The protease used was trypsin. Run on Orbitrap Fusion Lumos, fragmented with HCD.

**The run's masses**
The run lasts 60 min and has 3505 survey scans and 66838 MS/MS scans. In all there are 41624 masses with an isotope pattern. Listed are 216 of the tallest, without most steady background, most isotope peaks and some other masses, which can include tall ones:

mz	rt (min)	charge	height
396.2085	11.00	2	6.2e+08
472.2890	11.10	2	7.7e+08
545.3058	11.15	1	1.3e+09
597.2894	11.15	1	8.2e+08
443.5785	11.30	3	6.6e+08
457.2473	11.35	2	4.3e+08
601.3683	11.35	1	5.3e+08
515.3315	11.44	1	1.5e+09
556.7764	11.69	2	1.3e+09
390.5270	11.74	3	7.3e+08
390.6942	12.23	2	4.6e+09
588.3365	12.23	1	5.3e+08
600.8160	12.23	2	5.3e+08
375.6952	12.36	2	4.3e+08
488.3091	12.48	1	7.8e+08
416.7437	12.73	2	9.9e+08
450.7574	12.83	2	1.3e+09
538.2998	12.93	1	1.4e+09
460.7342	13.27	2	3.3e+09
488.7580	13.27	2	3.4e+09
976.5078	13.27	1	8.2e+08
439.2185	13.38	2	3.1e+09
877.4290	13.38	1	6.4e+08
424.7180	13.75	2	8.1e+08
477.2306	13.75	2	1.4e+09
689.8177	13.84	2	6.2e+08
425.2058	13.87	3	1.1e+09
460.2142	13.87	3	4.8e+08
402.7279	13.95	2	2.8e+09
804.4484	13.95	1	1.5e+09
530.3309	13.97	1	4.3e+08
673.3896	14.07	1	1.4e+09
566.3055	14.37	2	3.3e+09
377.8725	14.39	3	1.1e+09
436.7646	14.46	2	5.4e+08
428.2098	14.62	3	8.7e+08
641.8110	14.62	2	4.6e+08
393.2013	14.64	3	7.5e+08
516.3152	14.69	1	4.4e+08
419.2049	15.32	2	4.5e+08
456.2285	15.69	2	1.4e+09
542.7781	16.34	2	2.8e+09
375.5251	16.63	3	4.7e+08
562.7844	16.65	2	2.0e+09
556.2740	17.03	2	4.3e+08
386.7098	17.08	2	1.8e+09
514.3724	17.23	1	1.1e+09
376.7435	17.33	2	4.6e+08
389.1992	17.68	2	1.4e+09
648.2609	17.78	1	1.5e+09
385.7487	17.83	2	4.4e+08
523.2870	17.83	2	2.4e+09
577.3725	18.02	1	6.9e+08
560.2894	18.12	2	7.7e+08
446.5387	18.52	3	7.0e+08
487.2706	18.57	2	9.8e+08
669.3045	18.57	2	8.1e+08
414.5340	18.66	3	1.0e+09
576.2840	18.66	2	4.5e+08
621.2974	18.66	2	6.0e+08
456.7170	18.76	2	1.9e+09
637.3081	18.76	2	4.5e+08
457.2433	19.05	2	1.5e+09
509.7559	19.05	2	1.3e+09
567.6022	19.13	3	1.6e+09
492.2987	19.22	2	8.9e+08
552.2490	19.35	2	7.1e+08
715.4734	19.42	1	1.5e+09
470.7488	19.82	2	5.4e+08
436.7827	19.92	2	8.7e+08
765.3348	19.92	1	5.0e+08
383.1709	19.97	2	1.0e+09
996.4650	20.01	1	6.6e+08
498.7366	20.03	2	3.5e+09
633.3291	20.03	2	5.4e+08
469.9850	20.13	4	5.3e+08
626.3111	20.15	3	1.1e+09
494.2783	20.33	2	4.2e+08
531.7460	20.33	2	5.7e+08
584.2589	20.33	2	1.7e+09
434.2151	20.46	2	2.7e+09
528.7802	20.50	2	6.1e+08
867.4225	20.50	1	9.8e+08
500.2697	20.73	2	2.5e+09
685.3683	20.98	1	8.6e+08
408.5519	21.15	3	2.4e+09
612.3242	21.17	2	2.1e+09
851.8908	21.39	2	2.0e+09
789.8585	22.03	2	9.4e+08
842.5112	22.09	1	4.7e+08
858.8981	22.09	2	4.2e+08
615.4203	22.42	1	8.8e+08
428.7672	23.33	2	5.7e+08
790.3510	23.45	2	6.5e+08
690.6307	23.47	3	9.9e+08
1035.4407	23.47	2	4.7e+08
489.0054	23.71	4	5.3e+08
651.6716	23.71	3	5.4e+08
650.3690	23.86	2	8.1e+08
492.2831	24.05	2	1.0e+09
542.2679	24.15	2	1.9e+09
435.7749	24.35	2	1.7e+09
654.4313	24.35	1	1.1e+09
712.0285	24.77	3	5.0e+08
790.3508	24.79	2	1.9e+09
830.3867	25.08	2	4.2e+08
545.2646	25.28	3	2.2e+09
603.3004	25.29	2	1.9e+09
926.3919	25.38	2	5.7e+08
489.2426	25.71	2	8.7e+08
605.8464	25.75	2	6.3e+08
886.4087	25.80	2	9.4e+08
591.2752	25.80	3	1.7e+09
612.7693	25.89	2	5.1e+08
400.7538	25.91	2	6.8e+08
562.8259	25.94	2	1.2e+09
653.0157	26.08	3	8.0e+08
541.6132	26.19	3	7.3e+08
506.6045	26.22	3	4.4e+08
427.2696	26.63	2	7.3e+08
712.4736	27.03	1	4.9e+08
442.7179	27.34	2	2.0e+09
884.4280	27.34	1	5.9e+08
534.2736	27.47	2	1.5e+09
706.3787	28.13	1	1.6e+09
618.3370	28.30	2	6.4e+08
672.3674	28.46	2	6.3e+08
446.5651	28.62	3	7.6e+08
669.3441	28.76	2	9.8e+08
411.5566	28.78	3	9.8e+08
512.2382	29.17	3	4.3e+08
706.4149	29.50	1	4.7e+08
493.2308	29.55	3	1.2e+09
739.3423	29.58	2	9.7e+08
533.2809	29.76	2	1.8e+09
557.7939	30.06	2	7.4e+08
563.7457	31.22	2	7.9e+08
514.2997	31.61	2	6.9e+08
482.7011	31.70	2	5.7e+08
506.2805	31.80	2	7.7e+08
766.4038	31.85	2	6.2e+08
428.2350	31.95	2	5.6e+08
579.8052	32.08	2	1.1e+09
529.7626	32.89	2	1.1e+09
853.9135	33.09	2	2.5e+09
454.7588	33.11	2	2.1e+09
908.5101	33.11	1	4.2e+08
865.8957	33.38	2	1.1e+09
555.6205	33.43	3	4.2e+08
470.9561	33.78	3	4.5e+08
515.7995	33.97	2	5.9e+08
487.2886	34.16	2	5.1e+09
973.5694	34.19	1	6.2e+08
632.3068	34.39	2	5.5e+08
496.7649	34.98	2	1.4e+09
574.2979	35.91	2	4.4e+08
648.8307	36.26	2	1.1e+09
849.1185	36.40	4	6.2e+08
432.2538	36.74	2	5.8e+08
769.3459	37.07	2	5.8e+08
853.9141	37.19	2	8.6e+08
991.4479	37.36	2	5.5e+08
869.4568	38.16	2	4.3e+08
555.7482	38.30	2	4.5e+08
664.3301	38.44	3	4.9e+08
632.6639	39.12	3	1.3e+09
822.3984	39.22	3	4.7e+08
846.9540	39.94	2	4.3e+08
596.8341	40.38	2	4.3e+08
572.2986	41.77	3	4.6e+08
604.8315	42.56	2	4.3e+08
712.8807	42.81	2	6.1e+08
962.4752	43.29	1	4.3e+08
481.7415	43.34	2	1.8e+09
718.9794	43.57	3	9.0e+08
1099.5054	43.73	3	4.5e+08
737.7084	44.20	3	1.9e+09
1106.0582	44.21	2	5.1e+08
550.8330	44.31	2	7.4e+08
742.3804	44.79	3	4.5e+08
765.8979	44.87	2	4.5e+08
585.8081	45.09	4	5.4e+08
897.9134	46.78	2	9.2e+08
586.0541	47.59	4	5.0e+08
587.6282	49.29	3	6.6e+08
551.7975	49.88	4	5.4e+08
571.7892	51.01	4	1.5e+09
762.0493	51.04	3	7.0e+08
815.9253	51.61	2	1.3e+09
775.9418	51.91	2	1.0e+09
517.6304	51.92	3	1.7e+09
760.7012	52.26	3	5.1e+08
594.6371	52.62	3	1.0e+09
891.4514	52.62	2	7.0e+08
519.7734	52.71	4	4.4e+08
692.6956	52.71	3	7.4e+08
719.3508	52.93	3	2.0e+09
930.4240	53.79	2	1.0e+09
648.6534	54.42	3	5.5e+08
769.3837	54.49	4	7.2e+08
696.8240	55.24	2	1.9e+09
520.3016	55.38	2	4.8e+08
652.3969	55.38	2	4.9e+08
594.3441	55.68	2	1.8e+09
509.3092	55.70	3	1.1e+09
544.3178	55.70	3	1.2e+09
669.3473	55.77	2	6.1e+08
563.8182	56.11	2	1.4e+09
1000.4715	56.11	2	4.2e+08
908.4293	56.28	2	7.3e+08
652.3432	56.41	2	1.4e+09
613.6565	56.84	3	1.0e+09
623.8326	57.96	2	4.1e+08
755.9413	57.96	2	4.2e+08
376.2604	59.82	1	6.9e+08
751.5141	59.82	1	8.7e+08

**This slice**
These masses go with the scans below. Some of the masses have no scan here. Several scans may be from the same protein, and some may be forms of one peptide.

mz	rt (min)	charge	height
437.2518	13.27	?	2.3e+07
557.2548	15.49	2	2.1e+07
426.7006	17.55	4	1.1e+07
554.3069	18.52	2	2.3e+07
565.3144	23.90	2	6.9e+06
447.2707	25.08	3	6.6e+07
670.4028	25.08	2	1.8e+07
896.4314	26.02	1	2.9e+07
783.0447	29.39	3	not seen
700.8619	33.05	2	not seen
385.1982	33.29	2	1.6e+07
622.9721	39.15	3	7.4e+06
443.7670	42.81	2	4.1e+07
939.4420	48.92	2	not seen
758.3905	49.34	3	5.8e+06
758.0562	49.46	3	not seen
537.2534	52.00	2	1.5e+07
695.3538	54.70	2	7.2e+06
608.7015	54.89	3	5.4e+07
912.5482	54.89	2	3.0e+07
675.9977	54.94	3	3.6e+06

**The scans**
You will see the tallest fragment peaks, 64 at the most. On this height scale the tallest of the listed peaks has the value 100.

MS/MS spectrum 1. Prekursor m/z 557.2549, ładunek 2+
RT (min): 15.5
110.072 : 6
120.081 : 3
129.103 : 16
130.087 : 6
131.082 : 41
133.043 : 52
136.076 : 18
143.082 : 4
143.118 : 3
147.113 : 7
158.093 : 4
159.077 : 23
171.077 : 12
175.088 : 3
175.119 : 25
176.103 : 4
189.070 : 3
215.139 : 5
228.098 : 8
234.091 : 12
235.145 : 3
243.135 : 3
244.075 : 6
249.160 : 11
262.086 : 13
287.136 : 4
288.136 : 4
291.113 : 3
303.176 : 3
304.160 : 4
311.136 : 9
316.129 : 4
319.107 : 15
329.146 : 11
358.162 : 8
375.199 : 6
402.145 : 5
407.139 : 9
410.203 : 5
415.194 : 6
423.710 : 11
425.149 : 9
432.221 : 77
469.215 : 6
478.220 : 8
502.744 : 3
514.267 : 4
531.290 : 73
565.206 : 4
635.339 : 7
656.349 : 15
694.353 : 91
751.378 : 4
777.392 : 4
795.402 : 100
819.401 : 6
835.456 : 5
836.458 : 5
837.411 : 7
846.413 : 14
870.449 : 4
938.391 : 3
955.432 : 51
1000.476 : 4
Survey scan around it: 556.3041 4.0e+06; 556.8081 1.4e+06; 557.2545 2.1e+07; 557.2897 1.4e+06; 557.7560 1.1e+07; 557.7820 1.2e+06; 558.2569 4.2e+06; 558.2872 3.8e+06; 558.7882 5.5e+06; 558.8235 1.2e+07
Fragment ions: 131.082 = a_2 | 133.043 = imm(C(cam)) | 136.076 = imm(Y) | 158.093 = y_1-NH3 | 159.077 = b_2 | 175.119 = y_1 | 234.091 = internal C[+57.0215]T-CO | 244.075 = internal C[+57.0215]T-H2O | 262.086 = internal C[+57.0215]T | 287.136 = y_2-NH3 | 291.113 = a_3 | 304.160 = y_2 | 319.107 = b_3 | 375.199 = y_3 | 402.145 = b_4-H2O | 407.139 = internal C[+57.0215]TY-H2O | 415.194 = y_4-NH3 | 425.149 = internal C[+57.0215]TY | 432.221 = y_4 | 469.215 = y_8-H2O++ | 478.220 = y_8++ | 514.267 = y_5-NH3 | 531.290 = y_5 | 565.206 = b_5-H2O | 694.353 = y_6 | 777.392 = y_7-H2O | 795.402 = y_7 | 955.432 = y_8
Interpretation: SAC[+57.0215]TYVGAER, 99%

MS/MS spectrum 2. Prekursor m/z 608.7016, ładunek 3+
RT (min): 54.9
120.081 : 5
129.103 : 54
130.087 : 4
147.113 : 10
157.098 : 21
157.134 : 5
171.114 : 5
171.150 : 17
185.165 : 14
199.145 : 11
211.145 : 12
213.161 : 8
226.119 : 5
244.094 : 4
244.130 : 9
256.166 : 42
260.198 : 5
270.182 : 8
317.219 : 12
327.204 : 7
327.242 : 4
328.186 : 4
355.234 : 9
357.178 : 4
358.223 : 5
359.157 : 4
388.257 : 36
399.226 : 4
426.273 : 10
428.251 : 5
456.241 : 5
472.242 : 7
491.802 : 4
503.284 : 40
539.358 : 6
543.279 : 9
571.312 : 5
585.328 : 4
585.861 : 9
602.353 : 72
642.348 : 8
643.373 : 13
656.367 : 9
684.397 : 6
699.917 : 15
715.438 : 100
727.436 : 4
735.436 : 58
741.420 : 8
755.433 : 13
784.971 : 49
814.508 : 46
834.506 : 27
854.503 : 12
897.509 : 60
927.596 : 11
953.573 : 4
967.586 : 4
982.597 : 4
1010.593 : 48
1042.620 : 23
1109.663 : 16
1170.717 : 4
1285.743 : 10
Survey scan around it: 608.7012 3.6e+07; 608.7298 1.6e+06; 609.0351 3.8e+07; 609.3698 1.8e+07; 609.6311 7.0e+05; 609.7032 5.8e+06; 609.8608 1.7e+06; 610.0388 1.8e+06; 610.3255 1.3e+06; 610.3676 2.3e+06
Fragment ions: no assignments
Interpretation: no reliable match

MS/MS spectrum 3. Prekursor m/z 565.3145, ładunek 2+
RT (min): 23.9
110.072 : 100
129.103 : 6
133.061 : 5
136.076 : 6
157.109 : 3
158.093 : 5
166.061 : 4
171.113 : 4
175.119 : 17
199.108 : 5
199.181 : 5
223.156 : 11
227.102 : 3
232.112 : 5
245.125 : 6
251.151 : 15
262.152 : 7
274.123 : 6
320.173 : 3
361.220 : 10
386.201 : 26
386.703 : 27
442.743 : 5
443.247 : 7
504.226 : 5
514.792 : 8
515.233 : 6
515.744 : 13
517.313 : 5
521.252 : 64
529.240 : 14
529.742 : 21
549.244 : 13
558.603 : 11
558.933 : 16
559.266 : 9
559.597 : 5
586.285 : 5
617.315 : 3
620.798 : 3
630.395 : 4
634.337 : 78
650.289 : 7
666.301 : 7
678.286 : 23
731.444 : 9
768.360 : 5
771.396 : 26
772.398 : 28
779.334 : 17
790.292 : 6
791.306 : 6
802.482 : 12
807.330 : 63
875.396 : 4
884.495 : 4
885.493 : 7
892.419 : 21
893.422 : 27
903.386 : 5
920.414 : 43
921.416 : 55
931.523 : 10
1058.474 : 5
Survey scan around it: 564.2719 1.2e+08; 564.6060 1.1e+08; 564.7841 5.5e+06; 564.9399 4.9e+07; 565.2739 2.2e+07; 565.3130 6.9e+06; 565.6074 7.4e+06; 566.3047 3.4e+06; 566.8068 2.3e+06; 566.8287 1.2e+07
Fragment ions: 157.109 = y_1-H2O | 158.093 = y_1-NH3 | 171.113 = a_2 | 175.119 = y_1 | 199.108 = b_2 | 514.792 = y_9++ | 517.313 = y_4 | 630.395 = y_5 | 731.444 = y_6 | 802.482 = y_7 | 931.523 = y_8
Interpretation: TPEATLIQTR, 90%

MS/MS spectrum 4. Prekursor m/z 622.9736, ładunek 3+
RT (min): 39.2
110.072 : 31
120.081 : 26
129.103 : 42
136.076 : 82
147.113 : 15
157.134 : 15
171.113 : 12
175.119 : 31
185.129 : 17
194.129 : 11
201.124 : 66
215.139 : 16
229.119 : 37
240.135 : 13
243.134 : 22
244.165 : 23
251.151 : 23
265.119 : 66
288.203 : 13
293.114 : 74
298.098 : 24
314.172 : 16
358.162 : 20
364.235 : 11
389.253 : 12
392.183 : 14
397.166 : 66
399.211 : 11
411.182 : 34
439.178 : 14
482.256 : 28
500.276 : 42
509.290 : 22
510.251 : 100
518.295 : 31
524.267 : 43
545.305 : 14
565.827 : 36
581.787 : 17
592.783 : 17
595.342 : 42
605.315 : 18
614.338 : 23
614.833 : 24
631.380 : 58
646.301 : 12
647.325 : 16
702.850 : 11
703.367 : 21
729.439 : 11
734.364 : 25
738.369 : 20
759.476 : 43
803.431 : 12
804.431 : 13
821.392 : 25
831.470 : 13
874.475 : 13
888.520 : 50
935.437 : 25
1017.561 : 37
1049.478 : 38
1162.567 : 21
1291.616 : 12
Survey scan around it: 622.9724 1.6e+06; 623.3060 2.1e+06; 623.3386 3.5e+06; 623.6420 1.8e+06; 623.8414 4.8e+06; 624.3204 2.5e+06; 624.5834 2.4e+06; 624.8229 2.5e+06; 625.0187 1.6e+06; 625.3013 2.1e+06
Fragment ions: 110.072 = imm(H) | 120.081 = imm(F) | 136.076 = imm(Y) | 175.119 = y_1 | 265.119 = a_2 | 293.114 = b_2 | 314.172 = internal ALE | 392.183 = b_3 | 399.211 = y_3 | 581.787 = y_10++ | 646.301 = y_11++ | 647.325 = y_5 | 702.850 = y_12++ | 734.364 = y_6 | 738.369 = y_13++ | 821.392 = y_7 | 935.437 = y_8 | 1049.478 = y_9 | 1162.567 = y_10 | 1291.616 = y_11
Interpretation: YEVALELNNSSFTHSR, 99%
Probable co-eluting peptide: DLEEKLETLR/2 at m/z 623.34, with 229.119 = b_2 | 288.203 = y_2 | 358.162 = b_3 | 389.253 = y_3 | 518.295 = y_4 | 631.380 = y_5 | 759.476 = y_6 | 888.520 = y_7 | 1017.561 = y_8

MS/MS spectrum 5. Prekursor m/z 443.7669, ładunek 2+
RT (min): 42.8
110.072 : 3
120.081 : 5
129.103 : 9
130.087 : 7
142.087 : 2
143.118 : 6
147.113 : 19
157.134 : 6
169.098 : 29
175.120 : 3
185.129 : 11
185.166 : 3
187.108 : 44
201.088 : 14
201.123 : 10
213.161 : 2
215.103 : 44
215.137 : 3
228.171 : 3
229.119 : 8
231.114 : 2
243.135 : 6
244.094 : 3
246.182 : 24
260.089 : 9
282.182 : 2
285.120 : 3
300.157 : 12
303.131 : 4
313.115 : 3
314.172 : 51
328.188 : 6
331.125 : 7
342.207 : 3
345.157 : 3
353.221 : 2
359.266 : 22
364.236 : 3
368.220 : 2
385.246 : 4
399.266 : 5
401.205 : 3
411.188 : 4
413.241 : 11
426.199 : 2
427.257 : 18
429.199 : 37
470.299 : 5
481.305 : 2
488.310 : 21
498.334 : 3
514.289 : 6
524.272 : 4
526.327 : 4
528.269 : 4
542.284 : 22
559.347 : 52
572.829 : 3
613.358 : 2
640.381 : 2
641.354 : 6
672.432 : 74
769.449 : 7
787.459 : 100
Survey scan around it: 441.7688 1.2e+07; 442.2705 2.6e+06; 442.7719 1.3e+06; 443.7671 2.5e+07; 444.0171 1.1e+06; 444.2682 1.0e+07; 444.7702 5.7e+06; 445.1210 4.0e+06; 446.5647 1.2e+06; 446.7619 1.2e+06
Fragment ions: no assignments
Interpretation: no peptide assigned

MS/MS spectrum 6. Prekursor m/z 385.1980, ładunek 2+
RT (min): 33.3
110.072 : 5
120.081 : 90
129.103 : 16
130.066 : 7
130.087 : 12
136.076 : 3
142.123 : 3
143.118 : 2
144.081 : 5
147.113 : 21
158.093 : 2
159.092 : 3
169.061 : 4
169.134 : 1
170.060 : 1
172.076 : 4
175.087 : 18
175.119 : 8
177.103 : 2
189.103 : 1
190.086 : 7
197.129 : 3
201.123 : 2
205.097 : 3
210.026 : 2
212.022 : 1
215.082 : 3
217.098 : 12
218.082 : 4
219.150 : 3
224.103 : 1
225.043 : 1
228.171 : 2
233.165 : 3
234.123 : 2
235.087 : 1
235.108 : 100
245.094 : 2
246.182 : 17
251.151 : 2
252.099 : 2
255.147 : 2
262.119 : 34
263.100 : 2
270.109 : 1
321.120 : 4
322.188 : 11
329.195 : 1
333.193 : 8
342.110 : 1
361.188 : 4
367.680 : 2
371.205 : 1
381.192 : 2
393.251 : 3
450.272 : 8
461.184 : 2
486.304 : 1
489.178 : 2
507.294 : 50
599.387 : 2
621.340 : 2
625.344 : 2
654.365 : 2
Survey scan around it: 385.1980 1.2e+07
Fragment ions: 120.081 = imm(F) | 129.103 = y_1-H2O | 130.087 = y_1-NH3 | 147.113 = y_1 | 177.103 = internal FG-CO | 205.097 = internal FG | 228.171 = y_2-H2O | 235.108 = a_2 | 245.094 = b_2-H2O | 246.182 = y_2 | 262.119 = internal FGG | 263.100 = b_2 | 361.188 = internal GGFV | 393.251 = y_3 | 450.272 = y_4 | 507.294 = y_5 | 654.365 = y_6
Interpretation: DFGGFVK, 99%

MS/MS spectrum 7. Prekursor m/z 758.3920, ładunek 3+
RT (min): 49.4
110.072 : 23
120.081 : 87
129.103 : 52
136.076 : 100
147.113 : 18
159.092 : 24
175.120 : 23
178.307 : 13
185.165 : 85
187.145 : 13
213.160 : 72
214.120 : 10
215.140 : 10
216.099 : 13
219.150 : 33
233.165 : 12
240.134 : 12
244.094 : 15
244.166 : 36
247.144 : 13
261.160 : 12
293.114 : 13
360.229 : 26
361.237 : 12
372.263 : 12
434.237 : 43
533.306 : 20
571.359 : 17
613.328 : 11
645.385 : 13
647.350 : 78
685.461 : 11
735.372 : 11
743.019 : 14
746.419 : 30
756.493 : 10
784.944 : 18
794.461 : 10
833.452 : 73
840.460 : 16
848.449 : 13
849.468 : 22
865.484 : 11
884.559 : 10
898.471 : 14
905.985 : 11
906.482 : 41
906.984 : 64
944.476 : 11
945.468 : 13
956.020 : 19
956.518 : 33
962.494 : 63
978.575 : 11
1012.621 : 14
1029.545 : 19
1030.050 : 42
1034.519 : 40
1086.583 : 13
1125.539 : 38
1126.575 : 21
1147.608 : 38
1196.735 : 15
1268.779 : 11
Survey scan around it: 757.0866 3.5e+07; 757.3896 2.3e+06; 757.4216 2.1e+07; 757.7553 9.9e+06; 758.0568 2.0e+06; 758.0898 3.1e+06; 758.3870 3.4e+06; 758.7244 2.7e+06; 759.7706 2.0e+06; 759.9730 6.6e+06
Fragment ions: 136.076 = imm(Y) | 175.120 = y_1 | 434.237 = y_4 | 533.306 = y_5 | 647.350 = y_6 | 735.372 = b_6 | 746.419 = y_7 | 833.452 = y_8 | 944.476 = y_9-H2O | 945.468 = b_8-H2O | 962.494 = y_9 | 1034.519 = b_9 | 1147.608 = b_10
Interpretation: LKSEYNVEALYESVNVSTAR at M+1, 99%

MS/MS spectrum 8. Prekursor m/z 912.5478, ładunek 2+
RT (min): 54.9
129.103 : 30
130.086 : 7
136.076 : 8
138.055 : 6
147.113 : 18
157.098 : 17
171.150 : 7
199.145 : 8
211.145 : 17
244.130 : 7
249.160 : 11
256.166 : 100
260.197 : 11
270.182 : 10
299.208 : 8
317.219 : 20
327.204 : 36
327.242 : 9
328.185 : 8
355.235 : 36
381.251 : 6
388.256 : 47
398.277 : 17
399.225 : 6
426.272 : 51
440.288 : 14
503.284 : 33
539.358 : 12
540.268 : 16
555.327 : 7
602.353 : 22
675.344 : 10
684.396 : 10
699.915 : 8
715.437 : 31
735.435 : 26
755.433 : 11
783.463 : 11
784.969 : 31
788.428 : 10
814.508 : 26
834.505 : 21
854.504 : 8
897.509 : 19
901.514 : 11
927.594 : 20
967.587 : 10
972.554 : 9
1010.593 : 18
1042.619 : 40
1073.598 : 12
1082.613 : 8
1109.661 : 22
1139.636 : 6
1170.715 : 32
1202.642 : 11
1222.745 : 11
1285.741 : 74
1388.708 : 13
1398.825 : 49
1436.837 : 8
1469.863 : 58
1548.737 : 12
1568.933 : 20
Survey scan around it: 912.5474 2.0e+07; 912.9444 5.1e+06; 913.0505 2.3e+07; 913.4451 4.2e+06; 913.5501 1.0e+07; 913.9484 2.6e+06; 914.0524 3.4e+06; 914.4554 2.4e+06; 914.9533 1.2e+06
Fragment ions: no assignments
Interpretation: no peptide assigned

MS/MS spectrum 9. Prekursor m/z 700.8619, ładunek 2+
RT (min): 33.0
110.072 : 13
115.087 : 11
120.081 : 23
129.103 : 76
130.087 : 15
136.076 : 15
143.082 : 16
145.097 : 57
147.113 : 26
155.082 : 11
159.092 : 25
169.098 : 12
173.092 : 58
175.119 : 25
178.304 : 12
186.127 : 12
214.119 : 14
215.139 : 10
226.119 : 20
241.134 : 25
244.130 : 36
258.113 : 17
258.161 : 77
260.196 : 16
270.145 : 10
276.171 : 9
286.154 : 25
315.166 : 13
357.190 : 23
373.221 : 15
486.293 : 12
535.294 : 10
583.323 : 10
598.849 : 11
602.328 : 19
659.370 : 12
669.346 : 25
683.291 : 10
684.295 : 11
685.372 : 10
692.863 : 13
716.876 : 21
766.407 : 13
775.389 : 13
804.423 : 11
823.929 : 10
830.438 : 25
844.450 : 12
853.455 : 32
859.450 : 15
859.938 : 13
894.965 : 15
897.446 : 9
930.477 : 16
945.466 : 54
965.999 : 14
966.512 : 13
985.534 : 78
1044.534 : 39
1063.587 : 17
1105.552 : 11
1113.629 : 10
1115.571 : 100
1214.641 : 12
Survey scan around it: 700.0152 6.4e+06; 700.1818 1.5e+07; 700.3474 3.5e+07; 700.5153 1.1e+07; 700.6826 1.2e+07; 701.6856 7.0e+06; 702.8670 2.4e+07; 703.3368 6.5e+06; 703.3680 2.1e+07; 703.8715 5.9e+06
Fragment ions: 159.092 = imm(W) | 175.119 = y_1 | 258.161 = a_2 | 276.171 = y_2 | 286.154 = b_2 | 357.190 = b_3 | 373.221 = y_3 | 602.328 = y_5 | 830.438 = y_7 | 945.466 = y_8 | 1044.534 = y_9 | 1115.571 = y_10 | 1214.641 = y_11
Interpretation: WVAVDEVTQPTR, 99%
Probable co-eluting peptide: TAAAAADVNGFKPLSGNEQLK/3 at m/z 701.37, with 147.113 = y_1 | 173.092 = b_2 | 244.130 = b_3 | 260.196 = y_2 | 315.166 = b_4 | 985.534 = y_9 | 1113.629 = y_10

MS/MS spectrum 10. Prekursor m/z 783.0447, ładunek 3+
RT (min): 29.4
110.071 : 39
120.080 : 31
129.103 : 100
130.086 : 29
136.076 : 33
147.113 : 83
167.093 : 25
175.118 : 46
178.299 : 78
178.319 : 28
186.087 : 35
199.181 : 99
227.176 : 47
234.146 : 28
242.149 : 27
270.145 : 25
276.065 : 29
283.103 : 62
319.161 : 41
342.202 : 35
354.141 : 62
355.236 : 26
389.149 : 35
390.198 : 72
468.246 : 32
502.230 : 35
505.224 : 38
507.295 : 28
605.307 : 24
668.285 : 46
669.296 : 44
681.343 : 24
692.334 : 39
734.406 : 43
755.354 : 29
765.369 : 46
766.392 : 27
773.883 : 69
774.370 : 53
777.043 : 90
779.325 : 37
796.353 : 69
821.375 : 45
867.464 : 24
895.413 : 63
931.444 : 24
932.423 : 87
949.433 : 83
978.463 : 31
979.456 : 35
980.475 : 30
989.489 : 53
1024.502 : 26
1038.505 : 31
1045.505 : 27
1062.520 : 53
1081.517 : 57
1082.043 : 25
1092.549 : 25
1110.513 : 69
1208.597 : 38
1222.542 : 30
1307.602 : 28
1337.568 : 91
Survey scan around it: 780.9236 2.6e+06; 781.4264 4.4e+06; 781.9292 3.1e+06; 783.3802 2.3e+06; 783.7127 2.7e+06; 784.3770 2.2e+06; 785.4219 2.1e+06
Fragment ions: 129.103 = y_1-H2O | 130.086 = y_1-NH3 | 136.076 = imm(Y) | 147.113 = y_1 | 186.087 = b_2 | 283.103 = b_3-NH3 | 319.161 = y_3 | 354.141 = b_4-NH3 | 390.198 = y_4 | 505.224 = y_5 | 668.285 = y_6 | 777.043 = prec-H2O+++ | 779.325 = y_7-NH3 | 796.353 = y_7 | 895.413 = y_8 | 978.463 = b_9-NH3 | 979.456 = b_17++ | 980.475 = y_17-NH3++ | 1024.502 = y_18++ | 1081.517 = y_19++ | 1110.513 = y_10 | 1307.602 = b_12-NH3
Interpretation: QGNAVERPE[+14.0157]IESQVQYDAGDK, 25%; QGNAVE[+14.0157]RPEIESQVQYDAGDK, 25%; QGNAVER[+14.0157]PEIESQVQYDAGDK, 25%

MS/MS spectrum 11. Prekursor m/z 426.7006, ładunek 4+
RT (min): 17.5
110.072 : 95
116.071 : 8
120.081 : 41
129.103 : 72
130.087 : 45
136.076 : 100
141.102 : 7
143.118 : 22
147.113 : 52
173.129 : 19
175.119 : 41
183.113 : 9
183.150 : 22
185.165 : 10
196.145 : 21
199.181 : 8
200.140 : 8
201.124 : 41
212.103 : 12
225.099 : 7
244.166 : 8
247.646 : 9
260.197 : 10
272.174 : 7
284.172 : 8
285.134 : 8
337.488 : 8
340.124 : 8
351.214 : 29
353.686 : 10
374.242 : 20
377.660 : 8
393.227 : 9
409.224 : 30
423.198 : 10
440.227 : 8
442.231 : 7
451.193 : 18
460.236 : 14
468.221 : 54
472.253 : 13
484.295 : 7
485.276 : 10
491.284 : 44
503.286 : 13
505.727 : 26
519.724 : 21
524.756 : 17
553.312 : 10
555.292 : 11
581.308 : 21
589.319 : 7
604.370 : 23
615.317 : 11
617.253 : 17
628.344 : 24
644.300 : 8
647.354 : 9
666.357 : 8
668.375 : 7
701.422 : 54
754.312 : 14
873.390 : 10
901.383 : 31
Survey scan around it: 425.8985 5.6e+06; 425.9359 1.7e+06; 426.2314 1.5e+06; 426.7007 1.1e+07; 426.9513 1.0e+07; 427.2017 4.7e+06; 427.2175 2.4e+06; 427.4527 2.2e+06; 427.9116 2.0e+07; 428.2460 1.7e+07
Fragment ions: 110.072 = imm(H) | 120.081 = imm(F) | 129.103 = y_1-H2O | 130.087 = y_1-NH3 | 136.076 = imm(Y) | 147.113 = y_1 | 260.197 = y_2 | 374.242 = y_4 | 377.660 = b_6++ | 451.193 = b_7++ | 485.276 = y_5-H2O | 503.286 = y_5 | 519.724 = b_8++ | 617.253 = b_5 | 666.357 = y_6 | 754.312 = b_6 | 873.390 = a_7 | 901.383 = b_7
Interpretation: [+27.9949]-TDKEDHFHYEGGIK, 85%

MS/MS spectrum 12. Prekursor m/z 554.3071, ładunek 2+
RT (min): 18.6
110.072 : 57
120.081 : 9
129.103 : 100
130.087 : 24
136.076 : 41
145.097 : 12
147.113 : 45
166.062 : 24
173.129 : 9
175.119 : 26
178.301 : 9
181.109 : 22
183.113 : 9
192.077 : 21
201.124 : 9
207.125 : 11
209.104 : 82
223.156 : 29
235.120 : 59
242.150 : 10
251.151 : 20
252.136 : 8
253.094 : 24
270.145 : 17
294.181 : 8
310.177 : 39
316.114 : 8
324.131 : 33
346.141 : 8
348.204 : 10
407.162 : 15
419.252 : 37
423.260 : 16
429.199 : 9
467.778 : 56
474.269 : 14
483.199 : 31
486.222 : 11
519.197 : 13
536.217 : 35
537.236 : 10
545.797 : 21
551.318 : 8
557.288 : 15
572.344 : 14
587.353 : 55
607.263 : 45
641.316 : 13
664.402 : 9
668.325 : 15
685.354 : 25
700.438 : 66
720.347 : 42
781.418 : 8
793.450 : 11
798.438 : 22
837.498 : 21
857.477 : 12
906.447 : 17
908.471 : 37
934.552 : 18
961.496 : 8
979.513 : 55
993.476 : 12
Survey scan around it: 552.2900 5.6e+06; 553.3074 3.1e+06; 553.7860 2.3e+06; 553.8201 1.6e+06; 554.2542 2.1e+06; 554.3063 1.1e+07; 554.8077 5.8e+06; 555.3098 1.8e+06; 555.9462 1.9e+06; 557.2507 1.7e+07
Fragment ions: 129.103 = y_1-H2O | 130.087 = y_1-NH3 | 136.076 = imm(Y) | 147.113 = y_1 | 183.113 = b_2-NH3 | 270.145 = b_5-H2O++ | 310.177 = y_2 | 316.114 = internal ADE | 423.260 = y_3 | 429.199 = internal ADEI | 486.222 = internal DEIQ | 545.797 = prec-NH3++ | 551.318 = y_4 | 557.288 = b_5 | 664.402 = y_5 | 668.325 = b_6-NH3 | 685.354 = b_6 | 781.418 = b_7-NH3 | 793.450 = y_6 | 798.438 = b_7 | 908.471 = y_7 | 961.496 = b_8 | 979.513 = y_8
Interpretation: KADEIQIYK, 99%

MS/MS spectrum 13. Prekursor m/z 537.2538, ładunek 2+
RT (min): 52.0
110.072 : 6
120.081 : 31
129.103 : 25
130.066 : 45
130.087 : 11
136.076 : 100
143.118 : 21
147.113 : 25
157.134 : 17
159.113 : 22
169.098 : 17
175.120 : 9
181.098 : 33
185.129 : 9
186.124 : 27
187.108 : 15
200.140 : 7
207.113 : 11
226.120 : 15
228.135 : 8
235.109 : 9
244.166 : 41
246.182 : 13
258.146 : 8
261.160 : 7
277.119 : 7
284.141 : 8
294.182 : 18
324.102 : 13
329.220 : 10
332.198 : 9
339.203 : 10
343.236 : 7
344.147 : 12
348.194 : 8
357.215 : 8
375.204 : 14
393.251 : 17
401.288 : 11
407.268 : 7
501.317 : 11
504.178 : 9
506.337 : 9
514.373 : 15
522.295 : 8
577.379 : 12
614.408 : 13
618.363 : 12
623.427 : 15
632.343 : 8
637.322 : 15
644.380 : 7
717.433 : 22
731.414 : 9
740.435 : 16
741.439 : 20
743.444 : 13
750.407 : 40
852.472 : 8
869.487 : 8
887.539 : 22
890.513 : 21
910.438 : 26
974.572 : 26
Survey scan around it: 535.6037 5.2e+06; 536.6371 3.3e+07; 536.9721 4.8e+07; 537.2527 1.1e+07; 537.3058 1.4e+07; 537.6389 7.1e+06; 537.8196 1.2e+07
Fragment ions: 120.081 = imm(F) | 129.103 = y_1-H2O | 130.087 = y_1-NH3 | 136.076 = imm(Y) | 147.113 = y_1 | 294.182 = y_2 | 324.102 = b_2 | 344.147 = internal LDD | 407.268 = y_3 | 504.178 = internal C[+57.0215]LDD | 522.295 = y_4 | 637.322 = y_5 | 750.407 = y_6 | 910.438 = y_7
Interpretation: YC[+57.0215]LDDIFK, 99%
Probable co-eluting peptide: AIFEIVLNR/2 at m/z 537.82, with 175.120 = y_1 | 185.129 = b_2 | 332.198 = b_3 | 501.317 = y_4 | 743.444 = y_6 | 890.513 = y_7

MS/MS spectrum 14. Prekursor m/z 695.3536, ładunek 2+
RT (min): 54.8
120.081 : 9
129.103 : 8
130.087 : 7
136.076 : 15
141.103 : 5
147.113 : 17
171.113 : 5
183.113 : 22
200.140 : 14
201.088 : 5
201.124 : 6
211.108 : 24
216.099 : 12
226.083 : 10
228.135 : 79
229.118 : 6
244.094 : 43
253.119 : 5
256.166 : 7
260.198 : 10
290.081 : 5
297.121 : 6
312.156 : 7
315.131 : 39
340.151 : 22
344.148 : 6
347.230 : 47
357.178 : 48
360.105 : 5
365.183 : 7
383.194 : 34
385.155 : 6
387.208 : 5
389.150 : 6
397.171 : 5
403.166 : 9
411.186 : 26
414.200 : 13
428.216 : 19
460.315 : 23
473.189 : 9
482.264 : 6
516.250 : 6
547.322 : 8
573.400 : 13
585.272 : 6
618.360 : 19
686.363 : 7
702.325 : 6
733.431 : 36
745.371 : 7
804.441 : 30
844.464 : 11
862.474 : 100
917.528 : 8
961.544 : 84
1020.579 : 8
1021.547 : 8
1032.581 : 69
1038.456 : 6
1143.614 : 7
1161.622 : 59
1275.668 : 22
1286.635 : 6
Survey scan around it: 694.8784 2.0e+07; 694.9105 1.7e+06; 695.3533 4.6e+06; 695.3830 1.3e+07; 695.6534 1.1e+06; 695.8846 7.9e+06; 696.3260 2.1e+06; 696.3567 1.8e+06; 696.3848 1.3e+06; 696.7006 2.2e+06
Fragment ions: 201.124 = a_2 | 211.108 = b_2-H2O | 229.118 = b_2 | 344.148 = b_3 | 473.189 = b_4 | 547.322 = y_5 | 618.360 = y_6 | 804.441 = y_7 | 917.528 = y_8
Interpretation: LDDELWATLSAR, 90%
Probable co-eluting peptide: INEAVEC[+57.0215]LLSLK/2 at m/z 694.88, with 147.113 = y_1 | 228.135 = b_2 | 260.198 = y_2 | 347.230 = y_3 | 357.178 = b_3 | 428.216 = b_4 | 460.315 = y_4 | 573.400 = y_5 | 733.431 = y_6 | 862.474 = y_7 | 961.544 = y_8 | 1032.581 = y_9 | 1161.622 = y_10 | 1275.668 = y_11

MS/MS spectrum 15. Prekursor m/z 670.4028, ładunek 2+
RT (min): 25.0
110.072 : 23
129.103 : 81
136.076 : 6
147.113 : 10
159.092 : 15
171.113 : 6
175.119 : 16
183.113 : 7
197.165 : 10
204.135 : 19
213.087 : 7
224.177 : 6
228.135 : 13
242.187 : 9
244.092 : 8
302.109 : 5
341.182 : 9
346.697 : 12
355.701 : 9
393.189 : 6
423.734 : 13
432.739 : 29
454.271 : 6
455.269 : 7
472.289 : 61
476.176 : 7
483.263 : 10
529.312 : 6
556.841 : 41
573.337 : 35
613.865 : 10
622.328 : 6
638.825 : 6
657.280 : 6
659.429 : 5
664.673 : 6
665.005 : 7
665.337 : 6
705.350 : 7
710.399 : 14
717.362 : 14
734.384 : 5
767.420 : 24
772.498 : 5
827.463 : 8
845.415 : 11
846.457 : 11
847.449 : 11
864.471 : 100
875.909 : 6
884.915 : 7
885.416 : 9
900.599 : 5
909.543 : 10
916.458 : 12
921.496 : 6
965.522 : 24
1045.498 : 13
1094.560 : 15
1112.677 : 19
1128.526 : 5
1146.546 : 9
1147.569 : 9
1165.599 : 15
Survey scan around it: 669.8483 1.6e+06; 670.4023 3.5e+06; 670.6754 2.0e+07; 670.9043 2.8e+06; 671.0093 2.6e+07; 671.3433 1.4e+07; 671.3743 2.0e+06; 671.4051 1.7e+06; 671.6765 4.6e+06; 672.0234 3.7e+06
Fragment ions: 129.103 = y_1-H2O | 147.113 = y_1 | 204.135 = y_2 | 228.135 = b_2 | 556.841 = y_10++ | 613.865 = y_11++ | 772.498 = y_7 | 900.599 = y_8 | 1112.677 = y_10
Interpretation: INPDKIKDVIGK, 90%

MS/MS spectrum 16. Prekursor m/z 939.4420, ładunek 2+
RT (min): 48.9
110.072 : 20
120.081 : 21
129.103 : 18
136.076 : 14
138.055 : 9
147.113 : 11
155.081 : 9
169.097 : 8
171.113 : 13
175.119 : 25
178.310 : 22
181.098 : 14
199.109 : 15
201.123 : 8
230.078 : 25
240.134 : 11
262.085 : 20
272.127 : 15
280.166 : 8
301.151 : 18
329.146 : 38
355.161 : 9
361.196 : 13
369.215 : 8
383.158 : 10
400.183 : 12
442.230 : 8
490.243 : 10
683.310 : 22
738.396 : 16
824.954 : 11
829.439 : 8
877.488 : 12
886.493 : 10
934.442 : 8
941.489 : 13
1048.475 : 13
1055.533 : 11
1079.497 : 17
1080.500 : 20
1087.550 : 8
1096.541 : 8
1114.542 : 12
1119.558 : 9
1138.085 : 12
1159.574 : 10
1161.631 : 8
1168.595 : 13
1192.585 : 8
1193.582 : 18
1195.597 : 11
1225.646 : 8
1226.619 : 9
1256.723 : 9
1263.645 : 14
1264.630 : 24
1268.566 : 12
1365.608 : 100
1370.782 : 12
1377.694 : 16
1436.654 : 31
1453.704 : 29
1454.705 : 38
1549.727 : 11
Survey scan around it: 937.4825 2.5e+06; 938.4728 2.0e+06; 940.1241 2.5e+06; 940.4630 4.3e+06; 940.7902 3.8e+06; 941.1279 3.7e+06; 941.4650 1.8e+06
Fragment ions: 136.076 = imm(Y) | 175.119 = y_1 | 230.078 = b_3 | 301.151 = a_4 | 329.146 = b_4 | 361.196 = y_2 | 442.230 = b_5 | 490.243 = y_3 | 683.310 = y_11++ | 934.442 = y_7 | 1048.475 = y_8 | 1268.566 = y_10 | 1365.608 = y_11 | 1436.654 = y_12 | 1549.727 = y_13
Interpretation: DGGVIAPGYNSELDEWR, 99%

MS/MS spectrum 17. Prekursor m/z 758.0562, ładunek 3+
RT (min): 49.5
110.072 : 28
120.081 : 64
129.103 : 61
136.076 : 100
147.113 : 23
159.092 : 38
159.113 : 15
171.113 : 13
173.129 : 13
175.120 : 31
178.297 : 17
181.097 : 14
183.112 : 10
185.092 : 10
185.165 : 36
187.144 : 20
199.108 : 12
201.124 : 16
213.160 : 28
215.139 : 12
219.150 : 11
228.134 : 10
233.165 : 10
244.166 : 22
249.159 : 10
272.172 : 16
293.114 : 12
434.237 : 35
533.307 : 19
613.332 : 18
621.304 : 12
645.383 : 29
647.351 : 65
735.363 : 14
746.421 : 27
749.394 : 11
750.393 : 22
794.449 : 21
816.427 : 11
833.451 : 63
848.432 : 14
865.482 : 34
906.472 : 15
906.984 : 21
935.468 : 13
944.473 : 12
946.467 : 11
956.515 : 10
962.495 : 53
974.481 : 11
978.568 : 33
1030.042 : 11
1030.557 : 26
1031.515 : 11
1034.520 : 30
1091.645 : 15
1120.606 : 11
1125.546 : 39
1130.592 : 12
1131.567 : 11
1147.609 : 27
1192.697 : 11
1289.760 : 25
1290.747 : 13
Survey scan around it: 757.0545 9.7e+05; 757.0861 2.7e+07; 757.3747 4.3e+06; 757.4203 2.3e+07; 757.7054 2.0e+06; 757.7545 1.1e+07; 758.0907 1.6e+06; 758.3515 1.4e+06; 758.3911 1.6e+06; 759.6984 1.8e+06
Fragment ions: 136.076 = imm(Y) | 175.120 = y_1 | 434.237 = y_4 | 533.307 = y_5 | 647.351 = y_6 | 735.363 = b_6 | 746.421 = y_7 | 816.427 = b_7-H2O | 833.451 = y_8 | 962.495 = y_9 | 1034.520 = b_9 | 1147.609 = b_10
Interpretation: LKSEYNVEALYESVNVSTAR, 98%

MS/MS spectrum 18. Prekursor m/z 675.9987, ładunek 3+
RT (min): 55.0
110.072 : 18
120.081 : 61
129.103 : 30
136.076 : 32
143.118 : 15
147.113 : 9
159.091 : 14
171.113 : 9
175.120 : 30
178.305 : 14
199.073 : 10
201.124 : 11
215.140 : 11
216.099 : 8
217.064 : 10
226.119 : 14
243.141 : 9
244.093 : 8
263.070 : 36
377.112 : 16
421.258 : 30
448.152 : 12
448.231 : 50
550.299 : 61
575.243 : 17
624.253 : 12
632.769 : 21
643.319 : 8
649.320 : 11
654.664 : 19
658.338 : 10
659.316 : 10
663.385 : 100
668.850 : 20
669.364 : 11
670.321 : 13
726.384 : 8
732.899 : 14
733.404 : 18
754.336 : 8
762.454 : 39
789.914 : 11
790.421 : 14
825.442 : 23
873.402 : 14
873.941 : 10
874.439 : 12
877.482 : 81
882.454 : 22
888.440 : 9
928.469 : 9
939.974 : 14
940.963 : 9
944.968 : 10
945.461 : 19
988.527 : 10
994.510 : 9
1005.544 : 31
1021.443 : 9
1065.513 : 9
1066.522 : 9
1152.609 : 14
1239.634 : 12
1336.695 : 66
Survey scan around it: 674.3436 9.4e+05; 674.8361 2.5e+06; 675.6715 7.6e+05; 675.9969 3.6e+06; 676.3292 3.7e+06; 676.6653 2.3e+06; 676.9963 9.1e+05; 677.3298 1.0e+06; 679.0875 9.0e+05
Fragment ions: 120.081 = imm(F) | 175.120 = y_1 | 216.099 = internal QD-CO | 244.093 = internal QD | 421.258 = y_3 | 550.299 = y_4 | 663.385 = y_5 | 668.850 = y_11++ | 732.899 = y_12++ | 733.404 = y_12++ 13C | 762.454 = y_6 | 789.914 = y_13++ | 790.421 = y_13++ 13C | 825.442 = y_14++ | 873.941 = y_15-H2O++ | 874.439 = y_15-NH3++ | 877.482 = y_7 | 1005.544 = y_8 | 1152.609 = y_9 | 1239.634 = y_10 | 1336.695 = y_11
Interpretation: MEN[+0.9840]ANKPSFQDVLEFVR at M+1, 65%; MENANKPSFQDVLEFVR at M+2, 20%

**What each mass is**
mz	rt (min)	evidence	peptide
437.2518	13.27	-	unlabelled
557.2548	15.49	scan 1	SAC[+57.0215]TYVGAER
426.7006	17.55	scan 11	[+27.9949]-TDKEDHFHYEGGIK
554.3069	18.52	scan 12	KADEIQIYK
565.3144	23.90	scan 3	TPEATLIQTR
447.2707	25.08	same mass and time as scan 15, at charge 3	INPDKIKDVIGK
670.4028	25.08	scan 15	INPDKIKDVIGK
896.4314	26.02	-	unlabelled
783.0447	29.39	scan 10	QGNAVERPE[+14.0157]IESQVQYDAGDK (only a guess)
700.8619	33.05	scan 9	WVAVDEVTQPTR
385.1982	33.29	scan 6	DFGGFVK
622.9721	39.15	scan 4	YEVALELNNSSFTHSR
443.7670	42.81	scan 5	unlabelled
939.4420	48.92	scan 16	DGGVIAPGYNSELDEWR
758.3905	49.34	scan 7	LKSEYNVEALYESVNVSTAR at M+1
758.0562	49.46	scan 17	LKSEYNVEALYESVNVSTAR
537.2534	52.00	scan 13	YC[+57.0215]LDDIFK
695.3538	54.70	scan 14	LDDELWATLSAR
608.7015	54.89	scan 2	unlabelled
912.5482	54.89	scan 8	unlabelled
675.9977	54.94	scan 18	MEN[+0.9840]ANKPSFQDVLEFVR at M+1 (uncertain)